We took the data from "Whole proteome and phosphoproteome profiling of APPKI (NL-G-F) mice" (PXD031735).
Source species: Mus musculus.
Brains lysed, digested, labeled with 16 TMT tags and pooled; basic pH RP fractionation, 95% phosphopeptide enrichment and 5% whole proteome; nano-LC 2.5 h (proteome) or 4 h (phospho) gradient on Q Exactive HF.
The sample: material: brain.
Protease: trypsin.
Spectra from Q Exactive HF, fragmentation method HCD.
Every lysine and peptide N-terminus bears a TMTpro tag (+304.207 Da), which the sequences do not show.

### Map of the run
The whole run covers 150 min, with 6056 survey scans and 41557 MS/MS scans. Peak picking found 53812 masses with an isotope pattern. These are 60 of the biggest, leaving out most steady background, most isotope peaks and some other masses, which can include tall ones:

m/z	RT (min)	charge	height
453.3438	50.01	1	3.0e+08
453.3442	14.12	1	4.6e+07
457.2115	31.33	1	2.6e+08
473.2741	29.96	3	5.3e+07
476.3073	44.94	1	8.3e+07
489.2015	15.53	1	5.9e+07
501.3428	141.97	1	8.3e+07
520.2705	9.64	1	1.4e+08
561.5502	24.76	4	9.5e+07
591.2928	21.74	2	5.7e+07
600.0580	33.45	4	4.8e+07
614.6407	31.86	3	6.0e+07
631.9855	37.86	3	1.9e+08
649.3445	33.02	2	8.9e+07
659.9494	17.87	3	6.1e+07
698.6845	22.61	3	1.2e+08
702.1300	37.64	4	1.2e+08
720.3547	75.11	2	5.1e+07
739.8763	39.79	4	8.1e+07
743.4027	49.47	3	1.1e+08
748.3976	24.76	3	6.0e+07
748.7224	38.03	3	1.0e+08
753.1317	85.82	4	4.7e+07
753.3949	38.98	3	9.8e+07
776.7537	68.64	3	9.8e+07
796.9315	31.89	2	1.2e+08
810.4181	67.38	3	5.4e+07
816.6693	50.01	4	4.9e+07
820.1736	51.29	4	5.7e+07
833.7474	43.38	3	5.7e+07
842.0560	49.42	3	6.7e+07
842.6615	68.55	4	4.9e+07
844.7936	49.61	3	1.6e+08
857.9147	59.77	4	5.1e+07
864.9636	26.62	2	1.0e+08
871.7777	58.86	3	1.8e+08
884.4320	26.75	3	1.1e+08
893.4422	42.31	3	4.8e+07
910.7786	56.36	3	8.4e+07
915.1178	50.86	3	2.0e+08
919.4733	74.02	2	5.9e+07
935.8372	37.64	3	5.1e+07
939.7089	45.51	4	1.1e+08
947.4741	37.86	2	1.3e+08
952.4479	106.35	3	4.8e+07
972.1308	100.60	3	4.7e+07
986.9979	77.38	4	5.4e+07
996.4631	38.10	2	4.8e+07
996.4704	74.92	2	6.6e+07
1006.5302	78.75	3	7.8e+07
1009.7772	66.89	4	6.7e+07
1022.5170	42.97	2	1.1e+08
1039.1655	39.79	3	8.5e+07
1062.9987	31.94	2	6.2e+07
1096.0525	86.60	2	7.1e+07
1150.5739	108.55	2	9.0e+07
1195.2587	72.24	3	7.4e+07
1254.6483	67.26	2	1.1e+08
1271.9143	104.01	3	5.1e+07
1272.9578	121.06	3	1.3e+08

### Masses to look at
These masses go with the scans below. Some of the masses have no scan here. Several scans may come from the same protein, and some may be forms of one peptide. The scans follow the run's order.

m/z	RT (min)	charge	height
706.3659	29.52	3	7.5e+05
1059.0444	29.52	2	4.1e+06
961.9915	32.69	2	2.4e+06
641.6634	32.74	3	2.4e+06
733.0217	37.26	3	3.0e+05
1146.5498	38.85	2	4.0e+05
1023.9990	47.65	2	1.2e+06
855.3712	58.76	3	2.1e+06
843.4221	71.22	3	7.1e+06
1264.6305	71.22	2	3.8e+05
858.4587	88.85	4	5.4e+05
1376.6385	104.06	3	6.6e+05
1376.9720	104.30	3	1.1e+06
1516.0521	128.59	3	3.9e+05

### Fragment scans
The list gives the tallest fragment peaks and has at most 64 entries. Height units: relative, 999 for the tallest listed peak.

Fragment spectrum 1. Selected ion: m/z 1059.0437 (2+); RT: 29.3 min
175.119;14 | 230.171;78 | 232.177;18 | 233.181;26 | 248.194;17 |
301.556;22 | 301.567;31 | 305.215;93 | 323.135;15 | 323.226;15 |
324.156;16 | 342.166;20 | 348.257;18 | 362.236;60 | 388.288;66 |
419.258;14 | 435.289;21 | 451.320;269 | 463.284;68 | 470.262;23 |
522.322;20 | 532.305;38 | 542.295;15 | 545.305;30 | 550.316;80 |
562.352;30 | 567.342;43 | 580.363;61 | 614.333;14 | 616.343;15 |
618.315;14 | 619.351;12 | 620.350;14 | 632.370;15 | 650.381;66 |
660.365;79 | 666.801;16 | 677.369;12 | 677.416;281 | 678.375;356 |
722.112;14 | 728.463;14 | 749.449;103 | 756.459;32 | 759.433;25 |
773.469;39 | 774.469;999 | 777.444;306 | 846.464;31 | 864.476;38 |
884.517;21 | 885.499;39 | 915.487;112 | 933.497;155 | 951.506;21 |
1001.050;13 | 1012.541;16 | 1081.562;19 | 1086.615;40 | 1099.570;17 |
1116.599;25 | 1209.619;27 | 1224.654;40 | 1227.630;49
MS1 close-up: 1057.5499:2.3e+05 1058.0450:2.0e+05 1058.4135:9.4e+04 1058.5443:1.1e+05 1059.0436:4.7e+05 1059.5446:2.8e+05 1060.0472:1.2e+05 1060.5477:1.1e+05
Call: GTSQVSS[Phospho]PSQPPEK (high)
Peak annotations:
  305.215 tag ion
  324.156 internal PPE
  362.236 b1
  435.289 a2
  451.320 y1
  463.284 b2
  522.322 a3
  532.305 b3-18
  550.316 b3
  562.352 y2-18
  580.363 y2
  650.381 a4
  660.365 b4-18
  677.416 y3
  678.375 b4
  749.449 a5
  756.459 y4-18
  759.433 b5-18
  774.469 y4
  777.444 b5
  846.464 b6-18
  864.476 b6
  884.517 y5-18
  885.499 y5-17
  933.497 b7-98
  1086.615 y7

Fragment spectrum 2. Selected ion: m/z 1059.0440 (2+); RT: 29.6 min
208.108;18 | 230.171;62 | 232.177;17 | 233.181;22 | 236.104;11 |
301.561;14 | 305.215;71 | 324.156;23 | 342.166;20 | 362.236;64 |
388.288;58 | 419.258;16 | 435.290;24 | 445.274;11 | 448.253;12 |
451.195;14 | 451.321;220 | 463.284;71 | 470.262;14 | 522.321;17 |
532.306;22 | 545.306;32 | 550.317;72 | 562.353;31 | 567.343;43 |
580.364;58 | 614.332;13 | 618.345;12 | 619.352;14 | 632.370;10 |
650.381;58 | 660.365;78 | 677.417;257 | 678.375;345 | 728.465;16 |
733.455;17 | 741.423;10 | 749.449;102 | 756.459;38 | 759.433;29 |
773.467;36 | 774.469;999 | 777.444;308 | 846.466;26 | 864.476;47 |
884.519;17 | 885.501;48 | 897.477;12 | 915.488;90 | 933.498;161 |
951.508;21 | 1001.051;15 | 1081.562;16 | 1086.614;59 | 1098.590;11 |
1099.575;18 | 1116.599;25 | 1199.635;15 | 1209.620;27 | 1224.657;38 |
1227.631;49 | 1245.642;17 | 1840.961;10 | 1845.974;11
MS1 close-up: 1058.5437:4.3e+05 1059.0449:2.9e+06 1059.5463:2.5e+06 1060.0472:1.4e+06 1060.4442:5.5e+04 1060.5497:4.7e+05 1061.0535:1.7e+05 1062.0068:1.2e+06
The same precursor as scan 1 and at about the same time. The peaks in common include scan 1's b4, b5, b6, y1, y2, y3, y4 and y7.
Call: GTSQVSS[Phospho]PSQPPEK (high)
Peak annotations:
  305.215 tag ion
  324.156 internal PPE
  362.236 b1
  435.290 a2
  445.274 b2-18
  451.321 y1
  463.284 b2
  522.321 a3
  532.306 b3-18
  550.317 b3
  562.353 y2-18
  580.364 y2
  650.381 a4
  660.365 b4-18
  677.417 y3
  678.375 b4
  749.449 a5
  756.459 y4-18
  759.433 b5-18
  774.469 y4
  777.444 b5
  846.466 b6-18
  864.476 b6
  884.519 y5-18
  885.501 y5-17
  933.498 b7-98
  1086.614 y7
  1245.642 b10-98

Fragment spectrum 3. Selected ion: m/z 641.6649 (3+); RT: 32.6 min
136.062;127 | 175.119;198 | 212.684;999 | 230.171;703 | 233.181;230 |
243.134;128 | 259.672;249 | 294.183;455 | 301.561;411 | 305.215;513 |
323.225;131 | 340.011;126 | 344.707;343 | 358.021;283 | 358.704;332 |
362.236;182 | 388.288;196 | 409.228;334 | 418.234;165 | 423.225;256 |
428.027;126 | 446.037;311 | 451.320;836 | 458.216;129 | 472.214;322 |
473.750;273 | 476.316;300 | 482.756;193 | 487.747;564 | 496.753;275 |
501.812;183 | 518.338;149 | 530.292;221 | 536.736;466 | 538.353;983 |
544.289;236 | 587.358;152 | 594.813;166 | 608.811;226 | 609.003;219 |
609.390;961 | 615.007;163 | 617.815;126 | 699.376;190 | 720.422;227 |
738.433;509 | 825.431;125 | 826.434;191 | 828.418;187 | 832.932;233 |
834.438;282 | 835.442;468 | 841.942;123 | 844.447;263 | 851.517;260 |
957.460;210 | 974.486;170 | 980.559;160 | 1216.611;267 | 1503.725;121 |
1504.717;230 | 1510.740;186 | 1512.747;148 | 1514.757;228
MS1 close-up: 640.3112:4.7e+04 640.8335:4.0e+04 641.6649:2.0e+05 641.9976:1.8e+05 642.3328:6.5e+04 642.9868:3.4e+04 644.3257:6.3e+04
Call: GRS[Phospho]EEELEASK (very high)
Peak annotations:
  243.134 internal EL
  259.672 b2(2+)
  294.183 b3-98(2+)
  305.215 tag ion
  358.704 b4-98(2+)
  362.236 b1
  423.225 b5-98(2+)
  451.320 y1
  472.214 b5(2+)
  487.747 b6-98(2+)
  518.338 b2
  536.736 b6(2+)
  538.353 y2
  544.289 b7-98(2+)
  587.358 b3-98
  608.811 b8-98(2+)
  609.003 parent-98(3+)
  609.390 y3
  720.422 y4-18
  738.433 y4
  851.517 y5
  974.486 b6-98
  980.559 y6
  1216.611 b8-98

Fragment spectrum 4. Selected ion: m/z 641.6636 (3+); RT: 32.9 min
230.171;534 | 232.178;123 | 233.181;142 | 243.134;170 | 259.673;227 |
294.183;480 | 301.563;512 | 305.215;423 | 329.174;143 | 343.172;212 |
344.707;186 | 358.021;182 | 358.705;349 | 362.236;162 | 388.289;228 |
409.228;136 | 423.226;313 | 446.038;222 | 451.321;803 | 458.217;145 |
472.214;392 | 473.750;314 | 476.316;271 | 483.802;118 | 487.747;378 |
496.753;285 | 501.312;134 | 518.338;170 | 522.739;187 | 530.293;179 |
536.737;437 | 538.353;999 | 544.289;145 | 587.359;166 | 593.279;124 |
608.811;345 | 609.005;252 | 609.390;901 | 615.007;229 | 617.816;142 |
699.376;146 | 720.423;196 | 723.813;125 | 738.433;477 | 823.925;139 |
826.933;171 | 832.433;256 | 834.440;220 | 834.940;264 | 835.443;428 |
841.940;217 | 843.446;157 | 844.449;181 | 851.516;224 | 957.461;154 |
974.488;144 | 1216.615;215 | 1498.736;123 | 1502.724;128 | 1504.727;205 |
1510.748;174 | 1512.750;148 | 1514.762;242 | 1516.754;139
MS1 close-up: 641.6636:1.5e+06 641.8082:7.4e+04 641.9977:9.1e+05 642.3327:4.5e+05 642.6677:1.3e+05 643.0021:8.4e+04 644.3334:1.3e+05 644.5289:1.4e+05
Same precursor as scan 3 and at about the same time. The peaks in common include that scan's b2(2+), b5(2+), b6(2+), y1, y2, y3, y4 and y5.
Call: GRS[Phospho]EEELEASK (very high)
Peak annotations:
  243.134 internal EL
  259.673 b2(2+)
  294.183 b3-98(2+)
  305.215 tag ion
  343.172 b3(2+)
  358.705 b4-98(2+)
  362.236 b1
  423.226 b5-98(2+)
  451.321 y1
  472.214 b5(2+)
  487.747 b6-98(2+)
  501.312 b2-17
  518.338 b2
  536.737 b6(2+)
  538.353 y2
  544.289 b7-98(2+)
  587.359 b3-98
  593.279 b7(2+)
  608.811 b8-98(2+)
  609.005 parent-98(3+)
  609.390 y3
  720.423 y4-18
  738.433 y4
  851.516 y5
  974.488 b6-98
  1216.615 b8-98

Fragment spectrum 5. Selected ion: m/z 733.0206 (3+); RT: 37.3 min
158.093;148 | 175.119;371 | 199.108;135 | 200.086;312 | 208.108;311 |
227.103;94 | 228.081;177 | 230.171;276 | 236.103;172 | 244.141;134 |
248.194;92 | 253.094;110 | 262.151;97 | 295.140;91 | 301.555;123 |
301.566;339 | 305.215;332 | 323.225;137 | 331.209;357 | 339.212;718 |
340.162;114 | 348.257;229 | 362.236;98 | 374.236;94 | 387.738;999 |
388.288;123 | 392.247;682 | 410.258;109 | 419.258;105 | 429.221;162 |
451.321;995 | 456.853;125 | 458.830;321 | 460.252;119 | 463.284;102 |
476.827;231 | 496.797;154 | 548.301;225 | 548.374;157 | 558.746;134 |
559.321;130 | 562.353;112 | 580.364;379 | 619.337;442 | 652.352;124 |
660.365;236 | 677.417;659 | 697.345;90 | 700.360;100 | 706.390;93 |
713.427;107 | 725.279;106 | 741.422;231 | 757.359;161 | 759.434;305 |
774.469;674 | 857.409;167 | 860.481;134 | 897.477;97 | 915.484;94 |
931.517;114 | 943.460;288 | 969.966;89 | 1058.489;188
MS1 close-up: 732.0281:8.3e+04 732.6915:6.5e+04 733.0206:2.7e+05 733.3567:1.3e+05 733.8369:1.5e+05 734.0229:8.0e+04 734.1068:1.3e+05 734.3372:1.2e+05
Relative to scan 2, the neutral mass is about 79.97 Da heavier. Recurring here: scan 2's b1, b2, y1, y2, y3 and y4. Moved by the same mass: scan 2's b5 to 857.409.
Call: GTS[Phospho]QVSS[Phospho]PSQPPEK (moderate); or GTS[Phospho]QVS[Phospho]SPSQPPEK (very low); or GTS[Phospho]QVSSPS[Phospho]QPPEK (very low)
Peak annotations for the leading candidate:
  305.215 tag ion
  339.212 y3(2+)
  362.236 b1
  387.738 y4(2+)
  451.321 y1
  463.284 b2
  562.353 y2-18
  580.364 y2
  660.365 b4-98
  677.417 y3
  700.360 parent-98(3+)
  759.434 b5-98
  774.469 y4
  857.409 b5

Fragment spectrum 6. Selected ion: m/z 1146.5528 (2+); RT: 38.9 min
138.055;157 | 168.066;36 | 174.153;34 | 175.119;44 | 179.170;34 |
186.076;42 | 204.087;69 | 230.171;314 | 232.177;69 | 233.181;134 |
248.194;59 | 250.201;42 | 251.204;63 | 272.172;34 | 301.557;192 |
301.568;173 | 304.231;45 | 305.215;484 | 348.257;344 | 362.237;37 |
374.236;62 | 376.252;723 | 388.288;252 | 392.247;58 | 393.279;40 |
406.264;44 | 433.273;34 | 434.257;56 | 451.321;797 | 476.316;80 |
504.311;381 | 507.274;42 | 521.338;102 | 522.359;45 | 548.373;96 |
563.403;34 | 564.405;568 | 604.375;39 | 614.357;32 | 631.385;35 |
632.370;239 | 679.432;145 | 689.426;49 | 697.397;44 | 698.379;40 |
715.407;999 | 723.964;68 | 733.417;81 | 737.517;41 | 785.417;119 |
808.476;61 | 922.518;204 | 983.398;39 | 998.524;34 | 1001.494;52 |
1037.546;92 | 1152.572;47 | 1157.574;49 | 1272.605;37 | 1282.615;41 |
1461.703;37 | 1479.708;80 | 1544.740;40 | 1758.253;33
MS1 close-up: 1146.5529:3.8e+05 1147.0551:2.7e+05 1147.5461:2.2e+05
Call: AQQT[Phospho]PTEDDNEDLK (high); or AQQTPT[Phospho]EDDNEDLK (very low)
Peak annotations for the leading candidate:
  305.215 tag ion
  348.257 a1
  376.252 b1
  451.321 y1
  476.316 a2
  504.311 b2
  564.405 y2
  604.375 a3
  614.357 b3-18
  632.370 b3
  679.432 y3
  715.407 b4-98
  808.476 y4
  922.518 y5
  1037.546 y6
  1152.572 y7
  1157.574 b8-98
  1272.605 b9-98
  1461.703 y10-18
  1479.708 y10

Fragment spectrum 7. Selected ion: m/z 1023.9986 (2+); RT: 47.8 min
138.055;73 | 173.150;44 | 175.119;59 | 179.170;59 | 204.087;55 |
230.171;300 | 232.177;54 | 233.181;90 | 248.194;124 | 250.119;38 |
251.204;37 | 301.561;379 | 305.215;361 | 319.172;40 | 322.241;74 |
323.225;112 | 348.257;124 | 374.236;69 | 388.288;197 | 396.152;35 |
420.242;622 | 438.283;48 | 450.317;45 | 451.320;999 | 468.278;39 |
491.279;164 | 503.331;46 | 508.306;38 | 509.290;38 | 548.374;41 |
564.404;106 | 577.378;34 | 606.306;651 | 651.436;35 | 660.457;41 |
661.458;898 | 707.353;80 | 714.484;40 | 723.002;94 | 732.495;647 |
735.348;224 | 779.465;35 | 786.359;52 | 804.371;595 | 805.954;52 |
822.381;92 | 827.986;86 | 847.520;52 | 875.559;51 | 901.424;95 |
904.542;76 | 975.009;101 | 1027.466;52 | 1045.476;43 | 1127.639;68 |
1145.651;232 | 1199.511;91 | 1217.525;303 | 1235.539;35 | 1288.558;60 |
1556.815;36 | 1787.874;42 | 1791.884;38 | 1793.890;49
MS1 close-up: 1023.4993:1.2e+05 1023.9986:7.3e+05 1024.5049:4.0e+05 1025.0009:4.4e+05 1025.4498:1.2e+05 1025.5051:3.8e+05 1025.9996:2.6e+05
Call: DADES[Phospho]PGSGDAPLK (high); or DADESPGS[Phospho]GDAPLK (very low)
Peak annotations for the leading candidate:
  305.215 tag ion
  420.242 b1
  451.320 y1
  491.279 b2
  564.404 y2
  606.306 b3
  661.458 y3
  707.353 a4
  714.484 y4-18
  732.495 y4
  735.348 b4
  804.371 b5-98
  847.520 y5
  901.424 b6-98
  904.542 y6
  975.009 parent-98(2+)
  1045.476 b8-98
  1127.639 y9-18
  1145.651 y9
  1217.525 b10-98
  1288.558 b11-98

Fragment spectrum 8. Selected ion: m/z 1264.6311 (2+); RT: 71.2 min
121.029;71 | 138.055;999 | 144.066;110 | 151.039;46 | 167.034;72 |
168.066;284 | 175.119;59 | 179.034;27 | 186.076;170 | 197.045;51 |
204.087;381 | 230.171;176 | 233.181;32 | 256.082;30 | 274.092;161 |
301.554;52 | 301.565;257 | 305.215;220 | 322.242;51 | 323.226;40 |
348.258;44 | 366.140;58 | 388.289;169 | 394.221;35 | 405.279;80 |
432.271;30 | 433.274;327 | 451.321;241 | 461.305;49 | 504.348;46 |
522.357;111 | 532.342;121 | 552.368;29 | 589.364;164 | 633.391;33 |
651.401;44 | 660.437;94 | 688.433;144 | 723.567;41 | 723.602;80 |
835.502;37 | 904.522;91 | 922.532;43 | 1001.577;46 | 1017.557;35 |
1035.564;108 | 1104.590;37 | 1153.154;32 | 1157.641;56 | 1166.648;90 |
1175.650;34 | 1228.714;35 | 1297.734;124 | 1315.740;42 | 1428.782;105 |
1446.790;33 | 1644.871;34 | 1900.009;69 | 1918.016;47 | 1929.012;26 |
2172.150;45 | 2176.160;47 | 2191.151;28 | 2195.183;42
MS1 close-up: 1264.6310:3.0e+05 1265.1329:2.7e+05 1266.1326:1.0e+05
Call: QVGVFS[Phospho]PARS[Phospho]PGTEEAK (high)
Peak annotations:
  305.215 tag ion
  405.279 a1
  433.274 b1
  451.321 y1
  504.348 a2
  522.357 y2
  532.342 b2
  589.364 b3
  633.391 y3-18
  651.401 y3
  660.437 a4
  688.433 b4
  835.502 b5
  904.522 b6-98
  1001.577 b7-98
  1017.557 y7-18
  1035.564 y7
  1104.590 y8-98
  1228.714 b9-98
  1428.782 y11-98

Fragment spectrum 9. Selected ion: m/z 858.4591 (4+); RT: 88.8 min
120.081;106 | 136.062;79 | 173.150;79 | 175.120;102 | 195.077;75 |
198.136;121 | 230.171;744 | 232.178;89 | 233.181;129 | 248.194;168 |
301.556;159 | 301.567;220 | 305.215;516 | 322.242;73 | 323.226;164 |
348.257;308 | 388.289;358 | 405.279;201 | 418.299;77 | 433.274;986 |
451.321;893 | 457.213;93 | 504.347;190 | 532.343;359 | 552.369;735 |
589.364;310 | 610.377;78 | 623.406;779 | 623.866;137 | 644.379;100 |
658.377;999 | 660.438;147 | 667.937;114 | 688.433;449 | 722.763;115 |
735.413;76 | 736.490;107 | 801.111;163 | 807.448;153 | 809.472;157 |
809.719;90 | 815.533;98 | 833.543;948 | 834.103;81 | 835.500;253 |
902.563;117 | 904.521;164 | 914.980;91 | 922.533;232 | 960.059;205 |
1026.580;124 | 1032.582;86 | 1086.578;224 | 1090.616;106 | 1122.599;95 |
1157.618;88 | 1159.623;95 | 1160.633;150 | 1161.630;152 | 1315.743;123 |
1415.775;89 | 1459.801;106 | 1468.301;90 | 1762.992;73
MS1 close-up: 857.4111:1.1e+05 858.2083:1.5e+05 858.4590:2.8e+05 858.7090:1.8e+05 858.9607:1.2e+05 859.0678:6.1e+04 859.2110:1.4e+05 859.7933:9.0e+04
Call: QVGVFSPARS[Phospho]PGTEEAKS[Phospho]PLATK with an M+1 precursor (very high)
Peak annotations:
  120.081 immonium F
  305.215 tag ion
  405.279 a1
  433.274 b1
  451.321 y1
  504.347 a2
  532.343 b2
  552.369 y2
  589.364 b3
  623.406 y3
  623.866 b9(2+)
  658.377 b10-98(2+)
  660.438 a4
  667.937 y7-98(2+)
  688.433 b4
  735.413 b12-98(2+)
  736.490 y4
  815.533 y5-18
  833.543 y5
  835.500 b5
  902.563 y6-98
  904.521 b6-18
  914.980 b15-98(2+)
  922.533 b6
  960.059 y13-98(2+)
  1090.616 b8
  1315.743 b10-98

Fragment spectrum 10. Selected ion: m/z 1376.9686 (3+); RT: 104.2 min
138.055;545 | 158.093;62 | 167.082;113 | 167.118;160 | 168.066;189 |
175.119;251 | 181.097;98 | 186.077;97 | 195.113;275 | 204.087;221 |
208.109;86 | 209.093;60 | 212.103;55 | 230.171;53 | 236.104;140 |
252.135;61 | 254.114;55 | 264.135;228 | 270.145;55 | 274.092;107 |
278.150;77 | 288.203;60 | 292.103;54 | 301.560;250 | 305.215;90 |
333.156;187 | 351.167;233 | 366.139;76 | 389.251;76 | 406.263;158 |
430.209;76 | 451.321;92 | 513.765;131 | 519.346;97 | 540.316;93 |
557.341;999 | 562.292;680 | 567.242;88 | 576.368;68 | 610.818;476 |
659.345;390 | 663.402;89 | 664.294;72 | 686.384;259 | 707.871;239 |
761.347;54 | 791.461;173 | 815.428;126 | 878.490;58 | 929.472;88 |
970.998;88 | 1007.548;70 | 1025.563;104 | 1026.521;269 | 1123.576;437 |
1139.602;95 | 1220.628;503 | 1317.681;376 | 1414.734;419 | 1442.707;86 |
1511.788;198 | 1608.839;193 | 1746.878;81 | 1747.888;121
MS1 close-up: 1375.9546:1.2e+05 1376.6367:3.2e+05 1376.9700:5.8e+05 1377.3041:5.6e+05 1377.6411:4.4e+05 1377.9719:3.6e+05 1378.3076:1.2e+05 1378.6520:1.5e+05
Call: TLGSQSFNTSDSTM[Oxidation]LT[Phospho]PPSS[Phospho]PPPPPPPNEEPATLR with an M+1 precursor (very low); or TLGSQSFNTSDS[Phospho]TM[Oxidation]LTPPSS[Phospho]PPPPPPPNEEPATLR with an M+1 precursor (very low); or TLGSQSFNTSDS[Phospho]TM[Oxidation]LT[Phospho]PPSSPPPPPPPNEEPATLR with an M+1 precursor (very low); or TLGSQSFNTSDSTM[Oxidation]LTPPS[Phospho]S[Phospho]PPPPPPPNEEPATLR with an M+1 precursor (very low)
Peak annotations for the leading candidate:
  158.093 y1-17
  167.118 internal PP-28
  175.119 y1
  195.113 internal PP
  212.103 internal PN
  252.135 internal PAT-18
  270.145 internal PAT
  288.203 y2
  305.215 tag ion
  389.251 y3
  406.263 b1
  513.765 y9(2+)
  519.346 b2
  540.316 y5-17
  557.341 y5
  562.292 y10(2+)
  567.242 internal PPNEE
  576.368 b3
  610.818 y11(2+)
  659.345 y12(2+)
  663.402 b4
  664.294 internal PPPNEE
  686.384 y6
  707.871 y13(2+)
  791.461 b5
  815.428 y7
  878.490 b6
  929.472 y8
  1007.548 b7-18
  1025.563 b7
  1026.521 y9
  1123.576 y10
  1139.602 b8
  1220.628 y11
  1317.681 y12
  1414.734 y13
  1442.707 b11
  1511.788 y14
  1608.839 y15

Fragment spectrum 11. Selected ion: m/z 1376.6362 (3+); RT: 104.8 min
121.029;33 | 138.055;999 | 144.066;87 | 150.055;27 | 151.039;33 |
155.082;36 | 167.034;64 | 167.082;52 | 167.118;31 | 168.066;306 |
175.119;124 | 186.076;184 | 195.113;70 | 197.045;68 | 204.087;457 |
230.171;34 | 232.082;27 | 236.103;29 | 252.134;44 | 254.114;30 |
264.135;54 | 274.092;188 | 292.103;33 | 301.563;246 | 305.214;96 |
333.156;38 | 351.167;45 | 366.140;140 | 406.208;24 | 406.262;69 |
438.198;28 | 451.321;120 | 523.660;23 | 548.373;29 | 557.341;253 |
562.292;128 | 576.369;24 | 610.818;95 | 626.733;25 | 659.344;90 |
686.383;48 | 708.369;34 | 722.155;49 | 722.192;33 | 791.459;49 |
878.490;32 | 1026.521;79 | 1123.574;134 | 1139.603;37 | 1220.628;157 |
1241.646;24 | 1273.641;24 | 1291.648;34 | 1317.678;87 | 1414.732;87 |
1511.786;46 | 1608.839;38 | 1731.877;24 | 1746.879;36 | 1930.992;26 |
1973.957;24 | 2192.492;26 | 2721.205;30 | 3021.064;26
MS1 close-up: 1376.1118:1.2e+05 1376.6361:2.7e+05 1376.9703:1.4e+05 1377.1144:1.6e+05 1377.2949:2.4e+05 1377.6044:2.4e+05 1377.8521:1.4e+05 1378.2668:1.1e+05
Call: TLGSQSFNTSDSTM[Oxidation]LT[Phospho]PPSS[Phospho]PPPPPPPNEEPATLR (very low); or TLGSQSFNTS[Phospho]DSTM[Oxidation]LTPPSS[Phospho]PPPPPPPNEEPATLR (very low); or TLGSQSFNT[Phospho]SDSTM[Oxidation]LTPPSS[Phospho]PPPPPPPNEEPATLR (very low); or TLGSQSFNTSDS[Phospho]TM[Oxidation]LTPPSS[Phospho]PPPPPPPNEEPATLR (very low)
Peak annotations for the leading candidate:
  175.119 y1
  305.214 tag ion
  406.208 internal PPPN
  406.262 b1
  438.198 internal PPNE
  548.373 a3
  557.341 y5
  562.292 y10(2+)
  576.369 b3
  610.818 y11(2+)
  659.344 y12(2+)
  686.383 y6
  791.459 b5
  878.490 b6
  1026.521 y9
  1123.574 y10
  1139.603 b8
  1220.628 y11
  1317.678 y12
  1414.732 y13
  1511.786 y14
  1608.839 y15
  1973.957 b16-98

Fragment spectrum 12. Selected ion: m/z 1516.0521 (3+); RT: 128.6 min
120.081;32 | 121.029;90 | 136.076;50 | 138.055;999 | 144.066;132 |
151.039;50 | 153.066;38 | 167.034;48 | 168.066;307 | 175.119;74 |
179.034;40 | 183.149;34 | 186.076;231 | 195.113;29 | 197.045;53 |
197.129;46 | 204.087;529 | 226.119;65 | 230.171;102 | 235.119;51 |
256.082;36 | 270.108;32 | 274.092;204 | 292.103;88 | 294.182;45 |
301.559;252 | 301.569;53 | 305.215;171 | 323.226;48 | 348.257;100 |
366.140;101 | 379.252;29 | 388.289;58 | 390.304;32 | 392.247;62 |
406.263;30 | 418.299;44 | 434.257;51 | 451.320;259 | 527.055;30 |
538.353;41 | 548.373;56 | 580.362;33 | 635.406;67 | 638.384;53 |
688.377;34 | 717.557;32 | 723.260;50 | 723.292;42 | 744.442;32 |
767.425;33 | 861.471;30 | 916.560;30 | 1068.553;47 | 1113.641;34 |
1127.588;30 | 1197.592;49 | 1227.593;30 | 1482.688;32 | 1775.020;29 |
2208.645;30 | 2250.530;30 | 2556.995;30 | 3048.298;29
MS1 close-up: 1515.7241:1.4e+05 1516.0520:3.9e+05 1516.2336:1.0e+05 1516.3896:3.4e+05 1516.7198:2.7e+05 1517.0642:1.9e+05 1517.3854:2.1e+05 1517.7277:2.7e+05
Call: SFVESVDEIPFADDVEDTYDDKTEDSS[Phospho]LQEK with an M+1 precursor (very low); or SFVESVDEIPFADDVEDTYDDKTEDS[Phospho]SLQEK with an M+1 precursor (very low); or SFVESVDEIPFADDVEDT[Phospho]YDDKTEDSSLQEK with an M+1 precursor (very low); or SFVESVDEIPFADDVEDTYDDKT[Phospho]EDSSLQEK with an M+1 precursor (very low)
Peak annotations for the leading candidate:
  120.081 immonium F
  136.076 immonium Y
  305.215 tag ion
  392.247 b1
  451.320 y1
  580.362 y2
  638.384 b3
  767.425 b4
  1068.553 b7
  1197.592 b8

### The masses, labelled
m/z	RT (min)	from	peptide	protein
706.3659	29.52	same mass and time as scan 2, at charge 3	GTSQVSS[Phospho]PSQPPEK	Mical3
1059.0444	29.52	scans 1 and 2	GTSQVSS[Phospho]PSQPPEK	Mical3
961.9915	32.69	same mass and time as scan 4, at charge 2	GRS[Phospho]EEELEASK	Mical3
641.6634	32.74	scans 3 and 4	GRS[Phospho]EEELEASK	Mical3
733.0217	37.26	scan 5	GTS[Phospho]QVSS[Phospho]PSQPPEK (site uncertain)	Mical3
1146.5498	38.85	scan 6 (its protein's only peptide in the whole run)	AQQT[Phospho]PTEDDNEDLK (site uncertain)	Mtcl3 (rests on one peptide)
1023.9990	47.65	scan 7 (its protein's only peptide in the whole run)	DADES[Phospho]PGSGDAPLK (site uncertain)	Clgn (rests on one peptide)
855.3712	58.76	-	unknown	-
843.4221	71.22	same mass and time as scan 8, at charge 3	QVGVFS[Phospho]PARS[Phospho]PGTEEAK	Mical3
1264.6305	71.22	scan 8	QVGVFS[Phospho]PARS[Phospho]PGTEEAK	Mical3
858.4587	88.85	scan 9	QVGVFSPARS[Phospho]PGTEEAKS[Phospho]PLATK with an M+1 precursor	Mical3
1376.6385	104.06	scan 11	TLGSQSFNTSDSTM[Oxidation]LT[Phospho]PPSS[Phospho]PPPPPPPNEEPATLR (only a guess)	Mical3, if the peptide is right
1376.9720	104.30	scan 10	TLGSQSFNTSDSTM[Oxidation]LT[Phospho]PPSS[Phospho]PPPPPPPNEEPATLR with an M+1 precursor (only a guess)	Mical3, if the peptide is right
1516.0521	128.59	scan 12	SFVESVDEIPFADDVEDTYDDKTEDSS[Phospho]LQEK with an M+1 precursor (only a guess)	Mical3, if the peptide is right

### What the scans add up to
- Scans 1, 2, 3, 4, 5, 8 and 9: 4 peptides of [F-actin]-monooxygenase MICAL3 (Mical3, Q8CJ19). These scans cover residues 975-985 and 1148-1184 of its 1993 residues. Scans 10, 11 and 12 may belong here too.